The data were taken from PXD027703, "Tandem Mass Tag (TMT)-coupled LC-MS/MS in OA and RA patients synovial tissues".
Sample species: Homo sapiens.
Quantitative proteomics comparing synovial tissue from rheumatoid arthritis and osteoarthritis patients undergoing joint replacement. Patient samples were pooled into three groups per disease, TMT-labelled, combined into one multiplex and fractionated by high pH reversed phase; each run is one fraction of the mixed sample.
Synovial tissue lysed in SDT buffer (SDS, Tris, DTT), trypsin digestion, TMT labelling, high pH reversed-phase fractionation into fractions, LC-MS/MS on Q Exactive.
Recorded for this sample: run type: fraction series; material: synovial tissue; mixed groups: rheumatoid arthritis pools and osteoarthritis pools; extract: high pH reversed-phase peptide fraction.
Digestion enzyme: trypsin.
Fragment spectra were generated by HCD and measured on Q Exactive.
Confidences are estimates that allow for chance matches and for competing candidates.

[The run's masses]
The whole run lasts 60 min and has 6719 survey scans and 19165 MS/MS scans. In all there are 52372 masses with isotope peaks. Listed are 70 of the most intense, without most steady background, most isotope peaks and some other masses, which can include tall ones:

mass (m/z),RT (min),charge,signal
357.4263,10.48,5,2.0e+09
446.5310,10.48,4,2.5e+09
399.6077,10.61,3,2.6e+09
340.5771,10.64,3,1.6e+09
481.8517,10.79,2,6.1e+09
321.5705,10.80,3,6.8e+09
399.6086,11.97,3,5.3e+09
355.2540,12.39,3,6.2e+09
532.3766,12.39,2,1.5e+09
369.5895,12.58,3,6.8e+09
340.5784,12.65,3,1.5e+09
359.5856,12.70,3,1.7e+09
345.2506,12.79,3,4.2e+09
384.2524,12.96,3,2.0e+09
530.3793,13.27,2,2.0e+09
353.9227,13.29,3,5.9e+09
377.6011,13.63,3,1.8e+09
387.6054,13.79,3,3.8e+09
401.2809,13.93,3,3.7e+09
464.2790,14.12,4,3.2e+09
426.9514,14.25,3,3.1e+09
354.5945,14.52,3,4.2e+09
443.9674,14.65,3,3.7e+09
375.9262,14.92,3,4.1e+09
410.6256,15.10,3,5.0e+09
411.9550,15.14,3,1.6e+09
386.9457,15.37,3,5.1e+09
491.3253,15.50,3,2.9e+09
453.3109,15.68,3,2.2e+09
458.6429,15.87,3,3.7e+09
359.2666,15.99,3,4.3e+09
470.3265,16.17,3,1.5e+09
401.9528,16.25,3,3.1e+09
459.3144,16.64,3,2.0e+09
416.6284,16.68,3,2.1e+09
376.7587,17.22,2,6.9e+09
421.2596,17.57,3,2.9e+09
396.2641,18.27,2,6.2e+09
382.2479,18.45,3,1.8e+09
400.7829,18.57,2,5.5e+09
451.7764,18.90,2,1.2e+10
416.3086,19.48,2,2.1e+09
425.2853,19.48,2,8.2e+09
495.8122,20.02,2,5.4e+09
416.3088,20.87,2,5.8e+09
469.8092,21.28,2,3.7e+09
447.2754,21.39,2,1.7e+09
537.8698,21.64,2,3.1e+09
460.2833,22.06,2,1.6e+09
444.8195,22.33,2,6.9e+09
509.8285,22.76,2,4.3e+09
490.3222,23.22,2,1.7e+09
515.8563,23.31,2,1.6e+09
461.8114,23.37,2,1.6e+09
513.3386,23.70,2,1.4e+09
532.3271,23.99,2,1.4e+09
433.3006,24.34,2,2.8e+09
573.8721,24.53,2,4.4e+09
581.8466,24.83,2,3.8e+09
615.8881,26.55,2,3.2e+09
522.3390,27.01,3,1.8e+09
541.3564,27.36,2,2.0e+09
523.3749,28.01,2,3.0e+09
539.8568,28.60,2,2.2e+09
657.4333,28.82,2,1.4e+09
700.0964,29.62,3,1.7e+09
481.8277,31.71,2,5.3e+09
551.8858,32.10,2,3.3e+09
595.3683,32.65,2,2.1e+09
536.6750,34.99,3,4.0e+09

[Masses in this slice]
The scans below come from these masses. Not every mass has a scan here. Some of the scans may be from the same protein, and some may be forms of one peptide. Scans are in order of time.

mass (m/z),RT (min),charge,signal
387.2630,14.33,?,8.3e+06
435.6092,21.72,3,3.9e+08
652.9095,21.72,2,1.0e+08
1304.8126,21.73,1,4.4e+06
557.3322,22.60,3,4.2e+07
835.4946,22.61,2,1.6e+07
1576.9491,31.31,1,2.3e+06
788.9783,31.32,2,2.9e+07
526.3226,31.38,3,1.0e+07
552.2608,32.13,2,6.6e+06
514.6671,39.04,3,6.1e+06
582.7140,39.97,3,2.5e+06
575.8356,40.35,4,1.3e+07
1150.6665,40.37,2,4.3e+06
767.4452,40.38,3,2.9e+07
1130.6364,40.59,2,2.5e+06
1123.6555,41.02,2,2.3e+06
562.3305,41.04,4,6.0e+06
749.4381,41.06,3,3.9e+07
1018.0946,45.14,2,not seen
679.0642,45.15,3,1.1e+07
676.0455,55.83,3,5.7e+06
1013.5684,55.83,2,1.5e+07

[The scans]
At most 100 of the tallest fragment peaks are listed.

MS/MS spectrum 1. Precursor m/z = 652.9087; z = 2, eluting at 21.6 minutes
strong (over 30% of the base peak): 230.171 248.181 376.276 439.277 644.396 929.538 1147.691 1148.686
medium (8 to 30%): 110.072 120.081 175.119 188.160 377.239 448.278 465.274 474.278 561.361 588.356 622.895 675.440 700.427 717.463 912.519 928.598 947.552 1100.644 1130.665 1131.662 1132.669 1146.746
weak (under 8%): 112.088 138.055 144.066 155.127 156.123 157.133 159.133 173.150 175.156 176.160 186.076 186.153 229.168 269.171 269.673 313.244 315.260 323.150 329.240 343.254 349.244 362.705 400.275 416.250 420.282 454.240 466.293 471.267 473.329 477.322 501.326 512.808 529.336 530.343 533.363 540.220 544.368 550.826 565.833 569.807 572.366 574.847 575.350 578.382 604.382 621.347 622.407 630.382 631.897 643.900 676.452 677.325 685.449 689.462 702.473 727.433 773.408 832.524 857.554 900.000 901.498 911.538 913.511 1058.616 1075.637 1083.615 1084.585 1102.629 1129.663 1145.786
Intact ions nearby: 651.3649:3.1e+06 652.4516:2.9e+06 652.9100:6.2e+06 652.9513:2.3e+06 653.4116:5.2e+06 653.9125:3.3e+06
Putative IDs:
1) (+229.16)-FAIRPDK(+229.16) 0.90
Source protein: NADH-cytochrome b5 reductase 3 (CYB5R3, P00387)
Peak labels: y1 = 376.276, y3 = 588.356, b1 = 377.239, b2 = 448.278, b3 = 561.361, b4 = 717.463, b6 = 929.538, b6²⁺ = 465.274, y2-NH3 = 474.278, y4-NH3 = 727.433, b6-H2O = 911.538, b6-NH3 = 912.519, a1 = 349.244, a2 = 420.282, a3 = 533.363, a4 = 689.462, p-H2O²⁺ = 643.900, p-NH3²⁺ = 644.396, R-NH3 immonium = 112.088, F immonium = 120.081, intact tag = 230.171

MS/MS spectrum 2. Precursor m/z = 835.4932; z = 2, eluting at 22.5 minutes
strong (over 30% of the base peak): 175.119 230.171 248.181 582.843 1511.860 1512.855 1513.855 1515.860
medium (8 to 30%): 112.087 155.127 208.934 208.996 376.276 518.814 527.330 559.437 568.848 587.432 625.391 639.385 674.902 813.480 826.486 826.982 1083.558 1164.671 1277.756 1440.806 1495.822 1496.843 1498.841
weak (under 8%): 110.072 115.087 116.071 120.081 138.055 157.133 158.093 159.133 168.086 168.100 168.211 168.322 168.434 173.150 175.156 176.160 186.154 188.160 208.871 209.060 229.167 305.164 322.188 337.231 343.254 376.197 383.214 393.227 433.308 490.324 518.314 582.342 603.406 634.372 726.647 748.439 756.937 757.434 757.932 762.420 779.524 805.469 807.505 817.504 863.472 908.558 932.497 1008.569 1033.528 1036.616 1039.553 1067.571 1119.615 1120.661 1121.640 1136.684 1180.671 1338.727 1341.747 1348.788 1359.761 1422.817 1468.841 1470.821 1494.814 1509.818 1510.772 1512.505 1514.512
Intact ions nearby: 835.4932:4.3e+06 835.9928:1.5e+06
Putative IDs:
1) (+229.16)-K(+229.16)GYTQQLAFR 0.99
Source protein: Complement C3 (C3, P01024)
Peak labels: y1 = 175.119, y2 = 322.188, y3 = 393.227, y5 = 634.372, y6 = 762.420, y7 = 863.472, y9 = 1083.558, b1 = 587.432, b3 = 807.505, b4 = 908.558, b5 = 1036.616, b5²⁺ = 518.814, b6 = 1164.671, b6²⁺ = 582.843, b7 = 1277.756, b7²⁺ = 639.385, b8 = 1348.788, b8²⁺ = 674.902, b9²⁺ = 748.439, y1-NH3 = 158.093, y2-NH3 = 305.164, y3-NH3 = 376.197, a1 = 559.437, a3 = 779.524, a6 = 1136.684, p-H2O²⁺ = 826.486, p-NH3²⁺ = 826.982, R-NH3 immonium = 112.087, F immonium = 120.081, intact tag = 230.171

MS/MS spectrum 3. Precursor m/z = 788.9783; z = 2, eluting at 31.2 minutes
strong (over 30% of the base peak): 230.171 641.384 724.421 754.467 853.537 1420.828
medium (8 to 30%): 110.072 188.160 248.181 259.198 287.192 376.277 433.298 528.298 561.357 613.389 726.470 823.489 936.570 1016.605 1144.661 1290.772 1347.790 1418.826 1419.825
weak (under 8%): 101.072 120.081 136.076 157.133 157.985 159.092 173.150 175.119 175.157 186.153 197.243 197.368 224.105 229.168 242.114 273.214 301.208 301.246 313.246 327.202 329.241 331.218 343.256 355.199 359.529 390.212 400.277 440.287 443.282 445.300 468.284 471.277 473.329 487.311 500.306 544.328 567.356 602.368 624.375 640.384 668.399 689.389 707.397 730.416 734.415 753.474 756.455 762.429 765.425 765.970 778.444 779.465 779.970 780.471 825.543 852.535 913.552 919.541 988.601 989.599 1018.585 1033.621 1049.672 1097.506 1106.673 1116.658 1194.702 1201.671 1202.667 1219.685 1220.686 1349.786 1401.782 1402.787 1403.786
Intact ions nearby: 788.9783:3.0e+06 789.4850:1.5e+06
Putative IDs:
1) (+229.16)-GPSGLLVYQGK(+229.16) 0.99
Source protein: NADH-cytochrome b5 reductase 3 (CYB5R3, P00387)
Peak labels: y1 = 376.277, y2 = 433.298, y3 = 561.357, y4 = 724.421, y5 = 823.489, y6 = 936.570, y8 = 1106.673, y10 = 1290.772, b1 = 287.192, b3 = 471.277, b4 = 528.298, b5 = 641.384, b6 = 754.467, b7 = 853.537, b8 = 1016.605, b9 = 1144.661, b10 = 1201.671, y3-NH3 = 544.328, y4-NH3 = 707.397, y6-NH3 = 919.541, a1 = 259.198, a3 = 443.282, a4 = 500.306, a5 = 613.389, a6 = 726.470, a7 = 825.543, a8 = 988.601, a9 = 1116.658, p-H2O²⁺ = 779.970, p-NH3²⁺ = 780.471, int. PSG-H2O = 224.105, int. PSG = 242.114, int. PSGL = 355.199, int. PSGLL = 468.284, Q immonium = 101.072, Y immonium = 136.076, intact tag = 230.171, a8 isotope = 989.599, b10 isotope = 1202.667

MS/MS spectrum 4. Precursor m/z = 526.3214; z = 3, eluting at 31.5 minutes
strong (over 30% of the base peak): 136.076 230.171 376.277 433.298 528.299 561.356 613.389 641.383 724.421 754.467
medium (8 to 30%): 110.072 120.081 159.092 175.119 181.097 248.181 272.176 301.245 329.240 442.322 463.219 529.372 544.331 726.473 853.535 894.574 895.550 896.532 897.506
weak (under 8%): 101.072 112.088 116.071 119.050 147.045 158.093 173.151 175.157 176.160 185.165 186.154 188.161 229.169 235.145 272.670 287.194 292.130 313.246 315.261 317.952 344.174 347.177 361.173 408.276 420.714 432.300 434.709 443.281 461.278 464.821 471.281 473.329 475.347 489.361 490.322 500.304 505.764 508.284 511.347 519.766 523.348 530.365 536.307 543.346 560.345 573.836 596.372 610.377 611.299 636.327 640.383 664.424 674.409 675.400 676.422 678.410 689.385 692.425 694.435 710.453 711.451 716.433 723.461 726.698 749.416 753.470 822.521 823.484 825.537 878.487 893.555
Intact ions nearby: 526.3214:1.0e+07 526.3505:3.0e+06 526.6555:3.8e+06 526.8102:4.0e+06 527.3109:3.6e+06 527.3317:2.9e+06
The same neutral mass as scan 3, in a different charge state and at about the same time. Recurring here: scan 3's b5, b6, b7, y1, y2, y3, y4 and y5.
Putative IDs:
1) (+229.16)-GPSGLLVYQGK(+229.16) 0.99
Source protein: NADH-cytochrome b5 reductase 3 (CYB5R3, P00387)
Peak labels: y1 = 376.277, y2 = 433.298, y3 = 561.356, y4 = 724.421, y5 = 823.484, b1 = 287.194, b3 = 471.281, b4 = 528.299, b5 = 641.383, b6 = 754.467, b7 = 853.535, y3-H2O = 543.346, y3-NH3 = 544.331, y3-NH3²⁺ = 272.670, a3 = 443.281, a4 = 500.304, a5 = 613.389, a6 = 726.473, a7 = 825.537, int. YQ = 292.130, Q immonium = 101.072, Y immonium = 136.076, intact tag = 230.171

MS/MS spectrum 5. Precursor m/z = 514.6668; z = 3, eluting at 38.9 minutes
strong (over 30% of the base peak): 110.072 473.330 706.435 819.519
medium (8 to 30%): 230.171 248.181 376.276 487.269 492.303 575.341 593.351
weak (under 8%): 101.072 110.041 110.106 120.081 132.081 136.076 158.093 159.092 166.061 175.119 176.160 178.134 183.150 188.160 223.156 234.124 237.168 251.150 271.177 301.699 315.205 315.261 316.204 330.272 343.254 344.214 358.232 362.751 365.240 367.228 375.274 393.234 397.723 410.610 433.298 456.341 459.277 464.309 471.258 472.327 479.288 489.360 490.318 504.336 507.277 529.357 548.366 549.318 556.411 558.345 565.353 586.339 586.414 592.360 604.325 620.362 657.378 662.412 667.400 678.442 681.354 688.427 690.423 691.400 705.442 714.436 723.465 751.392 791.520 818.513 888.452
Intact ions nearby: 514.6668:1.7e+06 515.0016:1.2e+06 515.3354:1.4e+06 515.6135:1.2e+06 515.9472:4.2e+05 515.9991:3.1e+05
Putative IDs:
1) (+229.16)-YVTILHLPK(+229.16) 0.99
Source protein: Granzyme A (GZMA, P12544)
Peak labels: y1 = 376.276, y2 = 473.330, y2²⁺ = 237.168, y3 = 586.414, b1 = 393.234, b2 = 492.303, b3 = 593.351, b4 = 706.435, b5 = 819.519, b3-H2O = 575.341, b4-H2O = 688.427, a1 = 365.240, a2 = 464.309, a3 = 565.353, a4 = 678.442, a5 = 791.520, int. LH-CO = 223.156, int. LH = 251.150, H immonium = 110.072, Y immonium = 136.076, intact tag = 230.171
Probable second peptide in the scan: (+229.16)-GAEVAHFMNALR, 3+, precursor 515.61. Ions: y1 = 175.119, b2 = 358.232, b3 = 487.269, b4 = 586.339, y5 = 604.325, b5 = 657.378, y6 = 751.392, y7 = 888.452

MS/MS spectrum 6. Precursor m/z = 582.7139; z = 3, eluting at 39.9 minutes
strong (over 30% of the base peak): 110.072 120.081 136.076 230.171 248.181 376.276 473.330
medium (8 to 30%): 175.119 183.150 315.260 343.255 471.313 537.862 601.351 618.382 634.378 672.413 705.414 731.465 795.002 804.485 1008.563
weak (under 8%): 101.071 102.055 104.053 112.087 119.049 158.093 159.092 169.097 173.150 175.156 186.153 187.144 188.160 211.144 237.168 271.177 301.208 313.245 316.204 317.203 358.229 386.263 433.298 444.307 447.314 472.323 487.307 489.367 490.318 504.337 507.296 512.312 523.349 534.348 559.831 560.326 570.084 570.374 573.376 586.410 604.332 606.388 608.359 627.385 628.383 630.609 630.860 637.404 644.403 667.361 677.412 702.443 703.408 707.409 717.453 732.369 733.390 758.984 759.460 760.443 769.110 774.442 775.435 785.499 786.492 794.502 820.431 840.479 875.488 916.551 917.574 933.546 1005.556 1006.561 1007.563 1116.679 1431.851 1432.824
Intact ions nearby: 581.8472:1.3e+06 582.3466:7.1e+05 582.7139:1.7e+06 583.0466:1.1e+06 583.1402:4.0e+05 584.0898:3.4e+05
Putative IDs:
1) (+229.16)-LTLDLMK(+229.16)PK(+229.16) 0.99
Source protein: Ankyrin repeat domain-containing protein 13A (ANKRD13A, Q8IZ07)
Peak labels: y1 = 376.276, y2 = 473.330, y2²⁺ = 237.168, y5²⁺ = 537.862, y8²⁺ = 702.443, b1 = 343.255, b2 = 444.307, b4 = 672.413, b5 = 785.499, b6 = 916.551, b7²⁺ = 637.404, b8-NH3²⁺ = 677.412, a1 = 315.260, M immonium = 104.053, intact tag = 230.171

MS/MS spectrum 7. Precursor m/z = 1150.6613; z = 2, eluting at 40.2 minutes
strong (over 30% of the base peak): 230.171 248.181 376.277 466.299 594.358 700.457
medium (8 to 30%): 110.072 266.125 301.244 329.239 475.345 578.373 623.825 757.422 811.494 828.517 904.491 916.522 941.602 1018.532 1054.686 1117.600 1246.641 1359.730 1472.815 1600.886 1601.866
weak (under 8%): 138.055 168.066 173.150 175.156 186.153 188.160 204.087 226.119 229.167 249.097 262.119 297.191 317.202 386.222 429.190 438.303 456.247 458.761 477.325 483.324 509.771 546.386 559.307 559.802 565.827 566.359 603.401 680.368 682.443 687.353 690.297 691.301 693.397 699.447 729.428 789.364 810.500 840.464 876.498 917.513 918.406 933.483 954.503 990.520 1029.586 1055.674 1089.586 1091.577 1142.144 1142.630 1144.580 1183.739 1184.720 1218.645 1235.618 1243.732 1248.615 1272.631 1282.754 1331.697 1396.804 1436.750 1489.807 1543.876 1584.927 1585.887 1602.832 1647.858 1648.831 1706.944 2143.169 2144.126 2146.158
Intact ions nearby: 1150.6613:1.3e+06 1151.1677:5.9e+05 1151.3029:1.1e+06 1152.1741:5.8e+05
Putative IDs:
1) (+229.16)-VHQYFNVELIQPGAVK(+229.16) 0.99
Source protein: Complement C3 (C3, P01024)
Peak labels: y1 = 376.277, y2 = 475.345, y3 = 546.386, y4 = 603.401, y5 = 700.457, y6 = 828.517, y7 = 941.602, y8 = 1054.686, y9 = 1183.739, b1 = 329.239, b2 = 466.299, b3 = 594.358, b4 = 757.422, b5 = 904.491, b6 = 1018.532, b7 = 1117.600, b8 = 1246.641, b8²⁺ = 623.825, b9 = 1359.730, b9²⁺ = 680.368, b10 = 1472.815, b11 = 1600.886, y6-NH3 = 811.494, b12-H2O²⁺ = 840.464, a1 = 301.244, a2 = 438.303, a3 = 566.359, a4 = 729.428, a5 = 876.498, a8 = 1218.645, p-NH3²⁺ = 1142.144, int. QP = 226.119, int. FN = 262.119, int. HQ = 266.125, int. HQY = 429.190, int. NVEL = 456.247, H immonium = 110.072, intact tag = 230.171

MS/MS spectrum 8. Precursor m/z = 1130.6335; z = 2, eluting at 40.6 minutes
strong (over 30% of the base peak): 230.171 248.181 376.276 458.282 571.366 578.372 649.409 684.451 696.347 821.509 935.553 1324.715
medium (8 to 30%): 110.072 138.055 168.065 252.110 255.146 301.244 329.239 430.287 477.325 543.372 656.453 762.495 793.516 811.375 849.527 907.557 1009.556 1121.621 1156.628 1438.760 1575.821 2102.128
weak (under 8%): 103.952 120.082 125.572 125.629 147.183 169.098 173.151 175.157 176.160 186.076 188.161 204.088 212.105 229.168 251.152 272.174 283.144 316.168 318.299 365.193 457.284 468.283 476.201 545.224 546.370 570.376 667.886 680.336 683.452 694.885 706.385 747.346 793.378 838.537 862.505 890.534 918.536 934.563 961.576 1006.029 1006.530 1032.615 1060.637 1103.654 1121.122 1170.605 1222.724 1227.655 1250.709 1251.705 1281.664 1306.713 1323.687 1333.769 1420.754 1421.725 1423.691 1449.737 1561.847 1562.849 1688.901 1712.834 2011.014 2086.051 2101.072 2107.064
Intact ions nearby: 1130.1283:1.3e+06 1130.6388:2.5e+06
Putative IDs:
1) (+229.16)-VELLHNPAFC(+57.02)SLATTK(+229.16) selected as M+1 0.99
Source protein: Complement C3 (C3, P01024)
Peak labels: y1 = 376.276, y2 = 477.325, y3 = 578.372, y4 = 649.409, y5 = 762.495, y6 = 849.527, y7 = 1009.556, y8 = 1156.628, y9 = 1227.655, y10 = 1324.715, y11 = 1438.760, y12 = 1575.821, y13 = 1688.901, b1 = 329.239, b2 = 458.282, b3 = 571.366, b4 = 684.451, b5 = 821.509, b6 = 935.553, b7 = 1032.615, b9 = 1250.709, y10-H2O = 1306.713, y11-H2O = 1420.754, y11-NH3 = 1421.725, a1 = 301.244, a2 = 430.287, a3 = 543.372, a4 = 656.453, a5 = 793.516, a6 = 907.557, a9 = 1222.724, p-H2O²⁺ = 1121.122, p-NH3²⁺ = 1121.621, int. PA = 169.098, int. NP = 212.105, int. LH = 251.152, int. HN = 252.110, int. PAF = 316.168, int. LHN = 365.193, H immonium = 110.072, F immonium = 120.082, intact tag = 230.171, b9 isotope = 1251.705

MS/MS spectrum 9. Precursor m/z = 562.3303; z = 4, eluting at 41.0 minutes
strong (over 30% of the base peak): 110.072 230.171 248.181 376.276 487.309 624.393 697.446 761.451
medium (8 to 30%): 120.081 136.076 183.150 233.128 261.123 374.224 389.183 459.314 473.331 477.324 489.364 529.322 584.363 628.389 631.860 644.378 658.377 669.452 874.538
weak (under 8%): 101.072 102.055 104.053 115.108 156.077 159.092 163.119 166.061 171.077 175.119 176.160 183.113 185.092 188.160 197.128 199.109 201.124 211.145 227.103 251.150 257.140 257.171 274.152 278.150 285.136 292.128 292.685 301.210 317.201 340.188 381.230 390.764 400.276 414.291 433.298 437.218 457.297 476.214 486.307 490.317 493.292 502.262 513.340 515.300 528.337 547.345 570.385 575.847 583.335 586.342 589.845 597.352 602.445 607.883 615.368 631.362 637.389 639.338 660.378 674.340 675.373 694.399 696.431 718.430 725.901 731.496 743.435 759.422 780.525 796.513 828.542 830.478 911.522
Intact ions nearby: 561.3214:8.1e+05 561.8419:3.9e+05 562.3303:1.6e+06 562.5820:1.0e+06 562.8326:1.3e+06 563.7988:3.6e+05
Putative IDs:
1) (+229.16)-SGIPIVTSPYQIHFTK(+229.16) 0.99
Source protein: Complement C3 (C3, P01024)
Peak labels: y1 = 376.276, y2 = 477.324, y3 = 624.393, y4 = 761.451, y4²⁺ = 381.230, y5 = 874.538, y7²⁺ = 583.335, y8²⁺ = 631.860, y9²⁺ = 675.373, y10²⁺ = 725.901, b1 = 317.201, b2 = 374.224, b3 = 487.309, b4 = 584.363, b5 = 697.446, b6 = 796.513, y4-H2O = 743.435, y6-NH3²⁺ = 493.292, a3 = 459.314, a5 = 669.452, int. VT-H2O = 183.113, int. IP-CO = 183.150, int. SP = 185.092, int. VT = 201.124, int. IP = 211.145, int. PY-CO = 233.128, int. IH = 251.150, int. HF-CO = 257.140, int. PY = 261.123, int. HF = 285.136, int. YQ = 292.128, int. PYQ = 389.183, int. SPYQ = 476.214, Q immonium = 101.072, H immonium = 110.072, F immonium = 120.081, Y immonium = 136.076, intact tag = 230.171

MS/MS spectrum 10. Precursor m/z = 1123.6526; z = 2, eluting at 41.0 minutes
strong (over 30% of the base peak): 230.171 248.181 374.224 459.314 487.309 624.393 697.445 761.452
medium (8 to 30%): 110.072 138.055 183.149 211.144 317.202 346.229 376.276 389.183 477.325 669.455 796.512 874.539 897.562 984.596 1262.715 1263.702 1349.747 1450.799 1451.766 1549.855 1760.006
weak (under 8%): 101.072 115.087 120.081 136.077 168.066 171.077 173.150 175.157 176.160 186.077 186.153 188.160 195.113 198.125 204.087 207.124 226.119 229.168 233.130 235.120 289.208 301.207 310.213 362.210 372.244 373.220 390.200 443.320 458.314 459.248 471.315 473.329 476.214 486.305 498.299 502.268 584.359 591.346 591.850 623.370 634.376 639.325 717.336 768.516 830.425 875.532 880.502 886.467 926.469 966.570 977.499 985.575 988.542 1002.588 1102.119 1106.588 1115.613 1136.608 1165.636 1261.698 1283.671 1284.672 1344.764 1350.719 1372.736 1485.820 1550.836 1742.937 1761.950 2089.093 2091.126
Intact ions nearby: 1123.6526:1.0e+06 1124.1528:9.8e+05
Same neutral mass as scan 9, at another charge and at about the same time. The peaks in common include scan 9's b4, b5, b6, y1, y2, y3, y4 and y5.
Putative IDs:
1) (+229.16)-SGIPIVTSPYQIHFTK(+229.16) 0.99
Source protein: Complement C3 (C3, P01024)
Peak labels: y1 = 376.276, y2 = 477.325, y3 = 624.393, y4 = 761.452, y5 = 874.539, y6 = 1002.588, y8 = 1262.715, y9 = 1349.747, y10 = 1450.799, y11 = 1549.855, y13 = 1760.006, y13²⁺ = 880.502, b1 = 317.202, b2 = 374.224, b3 = 487.309, b4 = 584.359, b5 = 697.445, b6 = 796.512, b7 = 897.562, b8 = 984.596, y6-NH3 = 985.575, b8-H2O = 966.570, a1 = 289.208, a2 = 346.229, a3 = 459.314, a5 = 669.455, a6 = 768.516, int. IP-CO = 183.149, int. IP = 211.144, int. PIV = 310.213, int. PYQ = 389.183, int. SPYQ = 476.214, int. PYQI = 502.268, int. PYQIH = 639.325, Q immonium = 101.072, H immonium = 110.072, F immonium = 120.081, Y immonium = 136.077, intact tag = 230.171

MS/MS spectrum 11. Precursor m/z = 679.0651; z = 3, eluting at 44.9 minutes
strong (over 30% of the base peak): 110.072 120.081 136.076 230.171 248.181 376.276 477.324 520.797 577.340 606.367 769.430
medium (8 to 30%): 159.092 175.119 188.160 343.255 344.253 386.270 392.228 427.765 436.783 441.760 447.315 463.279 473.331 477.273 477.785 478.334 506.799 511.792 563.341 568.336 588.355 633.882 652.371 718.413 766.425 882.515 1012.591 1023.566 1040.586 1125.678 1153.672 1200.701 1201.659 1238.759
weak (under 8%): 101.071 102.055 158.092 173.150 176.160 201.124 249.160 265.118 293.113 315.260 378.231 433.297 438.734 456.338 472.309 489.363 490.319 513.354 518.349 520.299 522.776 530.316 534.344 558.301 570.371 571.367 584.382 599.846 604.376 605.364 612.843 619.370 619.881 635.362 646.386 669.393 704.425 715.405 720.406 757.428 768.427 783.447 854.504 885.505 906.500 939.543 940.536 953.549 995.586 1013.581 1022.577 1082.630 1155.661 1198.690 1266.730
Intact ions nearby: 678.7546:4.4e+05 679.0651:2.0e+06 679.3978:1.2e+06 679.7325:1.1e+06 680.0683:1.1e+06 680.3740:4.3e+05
Putative IDs:
1) (+229.16)-RPWNVASLIYETK(+229.16) 0.99
Source protein: Complement component C9 (C9, P02748)
Peak labels: y1 = 376.276, y2 = 477.324, y3 = 606.367, y4 = 769.430, y6 = 995.586, y7 = 1082.630, b1 = 386.270, b4 = 783.447, b4²⁺ = 392.228, b5 = 882.515, b5²⁺ = 441.760, b6 = 953.549, b6²⁺ = 477.273, b7 = 1040.586, b7²⁺ = 520.797, b8 = 1153.672, b8²⁺ = 577.340, b9²⁺ = 633.882, b10²⁺ = 715.405, y3-H2O = 588.355, y11-NH3²⁺ = 768.427, b3-NH3 = 652.371, b4-NH3 = 766.425, b7-H2O = 1022.577, b7-NH3 = 1023.566, b7-H2O²⁺ = 511.792, b8-H2O²⁺ = 568.336, a7 = 1012.591, a8 = 1125.678, int. SL = 201.124, int. YE-CO = 265.118, int. YE = 293.113, E immonium = 102.055, Y immonium = 136.076, W immonium = 159.092, intact tag = 230.171

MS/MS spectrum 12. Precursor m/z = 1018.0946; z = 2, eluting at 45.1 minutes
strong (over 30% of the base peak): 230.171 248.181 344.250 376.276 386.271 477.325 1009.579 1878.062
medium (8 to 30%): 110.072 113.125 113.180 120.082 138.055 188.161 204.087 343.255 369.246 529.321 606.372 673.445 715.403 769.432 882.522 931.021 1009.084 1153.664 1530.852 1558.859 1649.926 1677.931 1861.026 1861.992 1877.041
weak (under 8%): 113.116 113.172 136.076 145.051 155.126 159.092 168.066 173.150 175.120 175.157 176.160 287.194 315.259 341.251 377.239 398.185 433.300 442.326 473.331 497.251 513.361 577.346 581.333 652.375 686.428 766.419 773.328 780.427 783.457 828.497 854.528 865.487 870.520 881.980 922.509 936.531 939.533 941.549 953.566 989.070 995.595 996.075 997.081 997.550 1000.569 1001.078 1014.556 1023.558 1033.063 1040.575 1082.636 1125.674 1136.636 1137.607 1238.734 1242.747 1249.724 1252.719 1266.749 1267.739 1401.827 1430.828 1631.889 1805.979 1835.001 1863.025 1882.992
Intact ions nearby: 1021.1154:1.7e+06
Same neutral mass as scan 11, in a different charge state and at about the same time. The peaks in common include that scan's b8²⁺, b10²⁺, y1, y2, y3, y4, y6 and y7.
Putative IDs:
1) (+229.16)-RPWNVASLIYETK(+229.16) 0.99
Source protein: Complement component C9 (C9, P02748)
Peak labels: y1 = 376.276, y2 = 477.325, y3 = 606.372, y4 = 769.432, y6 = 995.595, y7 = 1082.636, y9 = 1252.719, y12 = 1649.926, b1 = 386.271, b4 = 783.457, b5 = 882.522, b6 = 953.566, b7 = 1040.575, b8 = 1153.664, b8²⁺ = 577.346, b9 = 1266.749, b10²⁺ = 715.403, b11 = 1558.859, y12-H2O = 1631.889, b3-NH3 = 652.375, b4-NH3 = 766.419, b5-NH3 = 865.487, b6-NH3 = 936.531, b7-NH3 = 1023.558, b8-NH3 = 1136.636, b9-NH3 = 1249.724, a5 = 854.528, a8 = 1125.674, p-H2O²⁺ = 1009.084, p-NH3²⁺ = 1009.579, int. PWN = 398.185, int. PWNV = 497.251, Y immonium = 136.076, W immonium = 159.092, intact tag = 230.171

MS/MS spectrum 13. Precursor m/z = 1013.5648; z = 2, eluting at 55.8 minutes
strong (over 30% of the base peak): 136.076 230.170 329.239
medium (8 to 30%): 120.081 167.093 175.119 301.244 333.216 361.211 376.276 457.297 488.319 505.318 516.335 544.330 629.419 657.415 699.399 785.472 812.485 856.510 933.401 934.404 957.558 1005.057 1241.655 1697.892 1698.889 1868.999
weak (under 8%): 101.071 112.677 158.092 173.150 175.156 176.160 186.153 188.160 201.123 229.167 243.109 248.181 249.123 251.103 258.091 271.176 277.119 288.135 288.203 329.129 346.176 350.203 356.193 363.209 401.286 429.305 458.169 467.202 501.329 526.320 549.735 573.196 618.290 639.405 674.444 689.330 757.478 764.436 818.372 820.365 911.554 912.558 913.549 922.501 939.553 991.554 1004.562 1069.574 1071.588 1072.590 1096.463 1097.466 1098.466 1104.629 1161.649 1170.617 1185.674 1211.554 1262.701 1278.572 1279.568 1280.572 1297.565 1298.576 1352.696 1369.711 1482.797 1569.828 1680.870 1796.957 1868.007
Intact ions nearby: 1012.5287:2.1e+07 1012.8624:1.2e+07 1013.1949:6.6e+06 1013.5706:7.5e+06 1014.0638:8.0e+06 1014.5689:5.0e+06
Putative IDs:
1) (+229.16)-VQSLQATFGTFESILR 0.99
Source protein: Cytoskeleton-associated protein 4 (CKAP4, Q07065)
Peak labels: y1 = 175.119, y2 = 288.203, y3 = 401.286, y4 = 488.319, y6 = 764.436, y8 = 922.501, y9 = 1069.574, y10 = 1170.617, y11 = 1241.655, y12 = 1369.711, y13 = 1482.797, y14 = 1569.828, y15 = 1697.892, b1 = 329.239, b2 = 457.297, b3 = 544.330, b4 = 657.415, b5 = 785.472, b6 = 856.510, b7 = 957.558, b8 = 1104.629, b9 = 1161.649, b10 = 1262.701, y1-NH3 = 158.092, y2-NH3 = 271.176, y12-NH3 = 1352.696, y15-NH3 = 1680.870, b3-H2O = 526.320, b4-H2O = 639.405, b7-H2O = 939.553, a1 = 301.244, a2 = 429.305, a3 = 516.335, a4 = 629.419, a5 = 757.478, p-H2O²⁺ = 1004.562, p-NH3²⁺ = 1005.057, int. SL = 201.123, int. TF = 249.123, int. FE = 277.119, Q immonium = 101.071, F immonium = 120.081, intact tag = 230.170, y15 isotope = 1698.889

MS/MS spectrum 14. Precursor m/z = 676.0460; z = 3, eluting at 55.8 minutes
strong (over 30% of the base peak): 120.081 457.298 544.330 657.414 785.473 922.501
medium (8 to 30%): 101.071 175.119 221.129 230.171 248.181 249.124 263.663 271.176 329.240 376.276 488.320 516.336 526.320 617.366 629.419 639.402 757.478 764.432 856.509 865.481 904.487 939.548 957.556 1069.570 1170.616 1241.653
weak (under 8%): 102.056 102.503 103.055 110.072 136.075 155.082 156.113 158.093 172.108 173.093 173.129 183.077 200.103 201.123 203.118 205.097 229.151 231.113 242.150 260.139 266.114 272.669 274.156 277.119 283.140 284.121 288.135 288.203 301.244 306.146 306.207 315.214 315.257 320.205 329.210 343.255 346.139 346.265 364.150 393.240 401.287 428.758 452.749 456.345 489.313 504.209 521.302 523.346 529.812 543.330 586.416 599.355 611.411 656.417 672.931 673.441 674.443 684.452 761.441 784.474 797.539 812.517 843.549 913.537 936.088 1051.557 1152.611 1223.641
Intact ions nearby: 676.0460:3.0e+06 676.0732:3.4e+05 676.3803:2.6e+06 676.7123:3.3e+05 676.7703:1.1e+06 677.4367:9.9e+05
The same neutral mass as scan 13, at another charge and at about the same time. Shared peaks include scan 13's y2, y3, y4, y6, y8, y9, y10 and y11.
Putative IDs:
1) (+229.16)-VQSLQATFGTFESILR 0.99
Source protein: Cytoskeleton-associated protein 4 (CKAP4, Q07065)
Peak labels: y1 = 175.119, y2 = 288.203, y3 = 401.287, y4 = 488.320, y5 = 617.366, y6 = 764.432, y7 = 865.481, y8 = 922.501, y9 = 1069.570, y10 = 1170.616, y11 = 1241.653, b1 = 329.240, b2 = 457.298, b3 = 544.330, b4 = 657.414, b5 = 785.473, b6 = 856.509, b7 = 957.556, y1-NH3 = 158.093, y2-NH3 = 271.176, y5-H2O = 599.355, y8-H2O = 904.487, y8-H2O²⁺ = 452.749, y9-H2O = 1051.557, y10-H2O = 1152.611, y11-H2O = 1223.641, b3-H2O = 526.320, b4-H2O = 639.402, b7-H2O = 939.548, a1 = 301.244, a3 = 516.336, a4 = 629.419, a5 = 757.478, int. AT-H2O = 155.082, int. QA-CO = 172.108, int. AT = 173.093, int. SL-CO = 173.129, int. QA = 200.103, int. SL = 201.123, int. FG = 205.097, int. TF-CO = 221.129, int. TF-H2O = 231.113, int. LQ = 242.150, int. TF = 249.124, int. FE = 277.119, int. TFG-H2O = 288.135, int. TFG = 306.146, int. FES-H2O = 346.139, int. FES = 364.150, Q immonium = 101.071, E immonium = 102.056, F immonium = 120.081, intact tag = 230.171

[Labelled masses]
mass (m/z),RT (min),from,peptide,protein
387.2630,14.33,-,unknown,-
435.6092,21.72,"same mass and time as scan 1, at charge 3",(+229.16)-FAIRPDK(+229.16),CYB5R3
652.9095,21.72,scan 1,(+229.16)-FAIRPDK(+229.16),CYB5R3
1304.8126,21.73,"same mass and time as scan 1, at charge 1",(+229.16)-FAIRPDK(+229.16),CYB5R3
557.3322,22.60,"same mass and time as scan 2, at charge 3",(+229.16)-K(+229.16)GYTQQLAFR,C3
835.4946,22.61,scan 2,(+229.16)-K(+229.16)GYTQQLAFR,C3
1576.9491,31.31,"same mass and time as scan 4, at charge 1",(+229.16)-GPSGLLVYQGK(+229.16),CYB5R3
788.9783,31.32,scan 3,(+229.16)-GPSGLLVYQGK(+229.16),CYB5R3
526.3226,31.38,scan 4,(+229.16)-GPSGLLVYQGK(+229.16),CYB5R3
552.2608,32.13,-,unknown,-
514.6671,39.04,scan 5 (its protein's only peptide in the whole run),(+229.16)-YVTILHLPK(+229.16),GZMA (rests on one peptide)
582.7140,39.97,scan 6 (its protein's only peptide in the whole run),(+229.16)-LTLDLMK(+229.16)PK(+229.16),ANKRD13A (rests on one peptide)
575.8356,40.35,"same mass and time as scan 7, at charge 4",(+229.16)-VHQYFNVELIQPGAVK(+229.16),C3
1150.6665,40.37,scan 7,(+229.16)-VHQYFNVELIQPGAVK(+229.16),C3
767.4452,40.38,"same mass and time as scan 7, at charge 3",(+229.16)-VHQYFNVELIQPGAVK(+229.16),C3
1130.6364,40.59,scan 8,(+229.16)-VELLHNPAFC(+57.02)SLATTK(+229.16) selected as M+1,C3
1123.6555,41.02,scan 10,(+229.16)-SGIPIVTSPYQIHFTK(+229.16),C3
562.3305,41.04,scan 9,(+229.16)-SGIPIVTSPYQIHFTK(+229.16),C3
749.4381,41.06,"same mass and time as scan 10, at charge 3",(+229.16)-SGIPIVTSPYQIHFTK(+229.16),C3
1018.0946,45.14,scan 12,(+229.16)-RPWNVASLIYETK(+229.16),C9
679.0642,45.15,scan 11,(+229.16)-RPWNVASLIYETK(+229.16),C9
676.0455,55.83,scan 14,(+229.16)-VQSLQATFGTFESILR,CKAP4
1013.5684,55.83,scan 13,(+229.16)-VQSLQATFGTFESILR,CKAP4

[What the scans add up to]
- Scans 1, 3 and 4: 2 peptides of NADH-cytochrome b5 reductase 3 (CYB5R3, P00387). These scans cover residues 144-154 and 157-163 of its 301 residues.
- Scans 2, 7, 8, 9 and 10: 4 peptides of Complement C3 (C3, P01024). These scans cover residues 344-359, 864-879, 1051-1060 and 1463-1478 of its 1663 residues.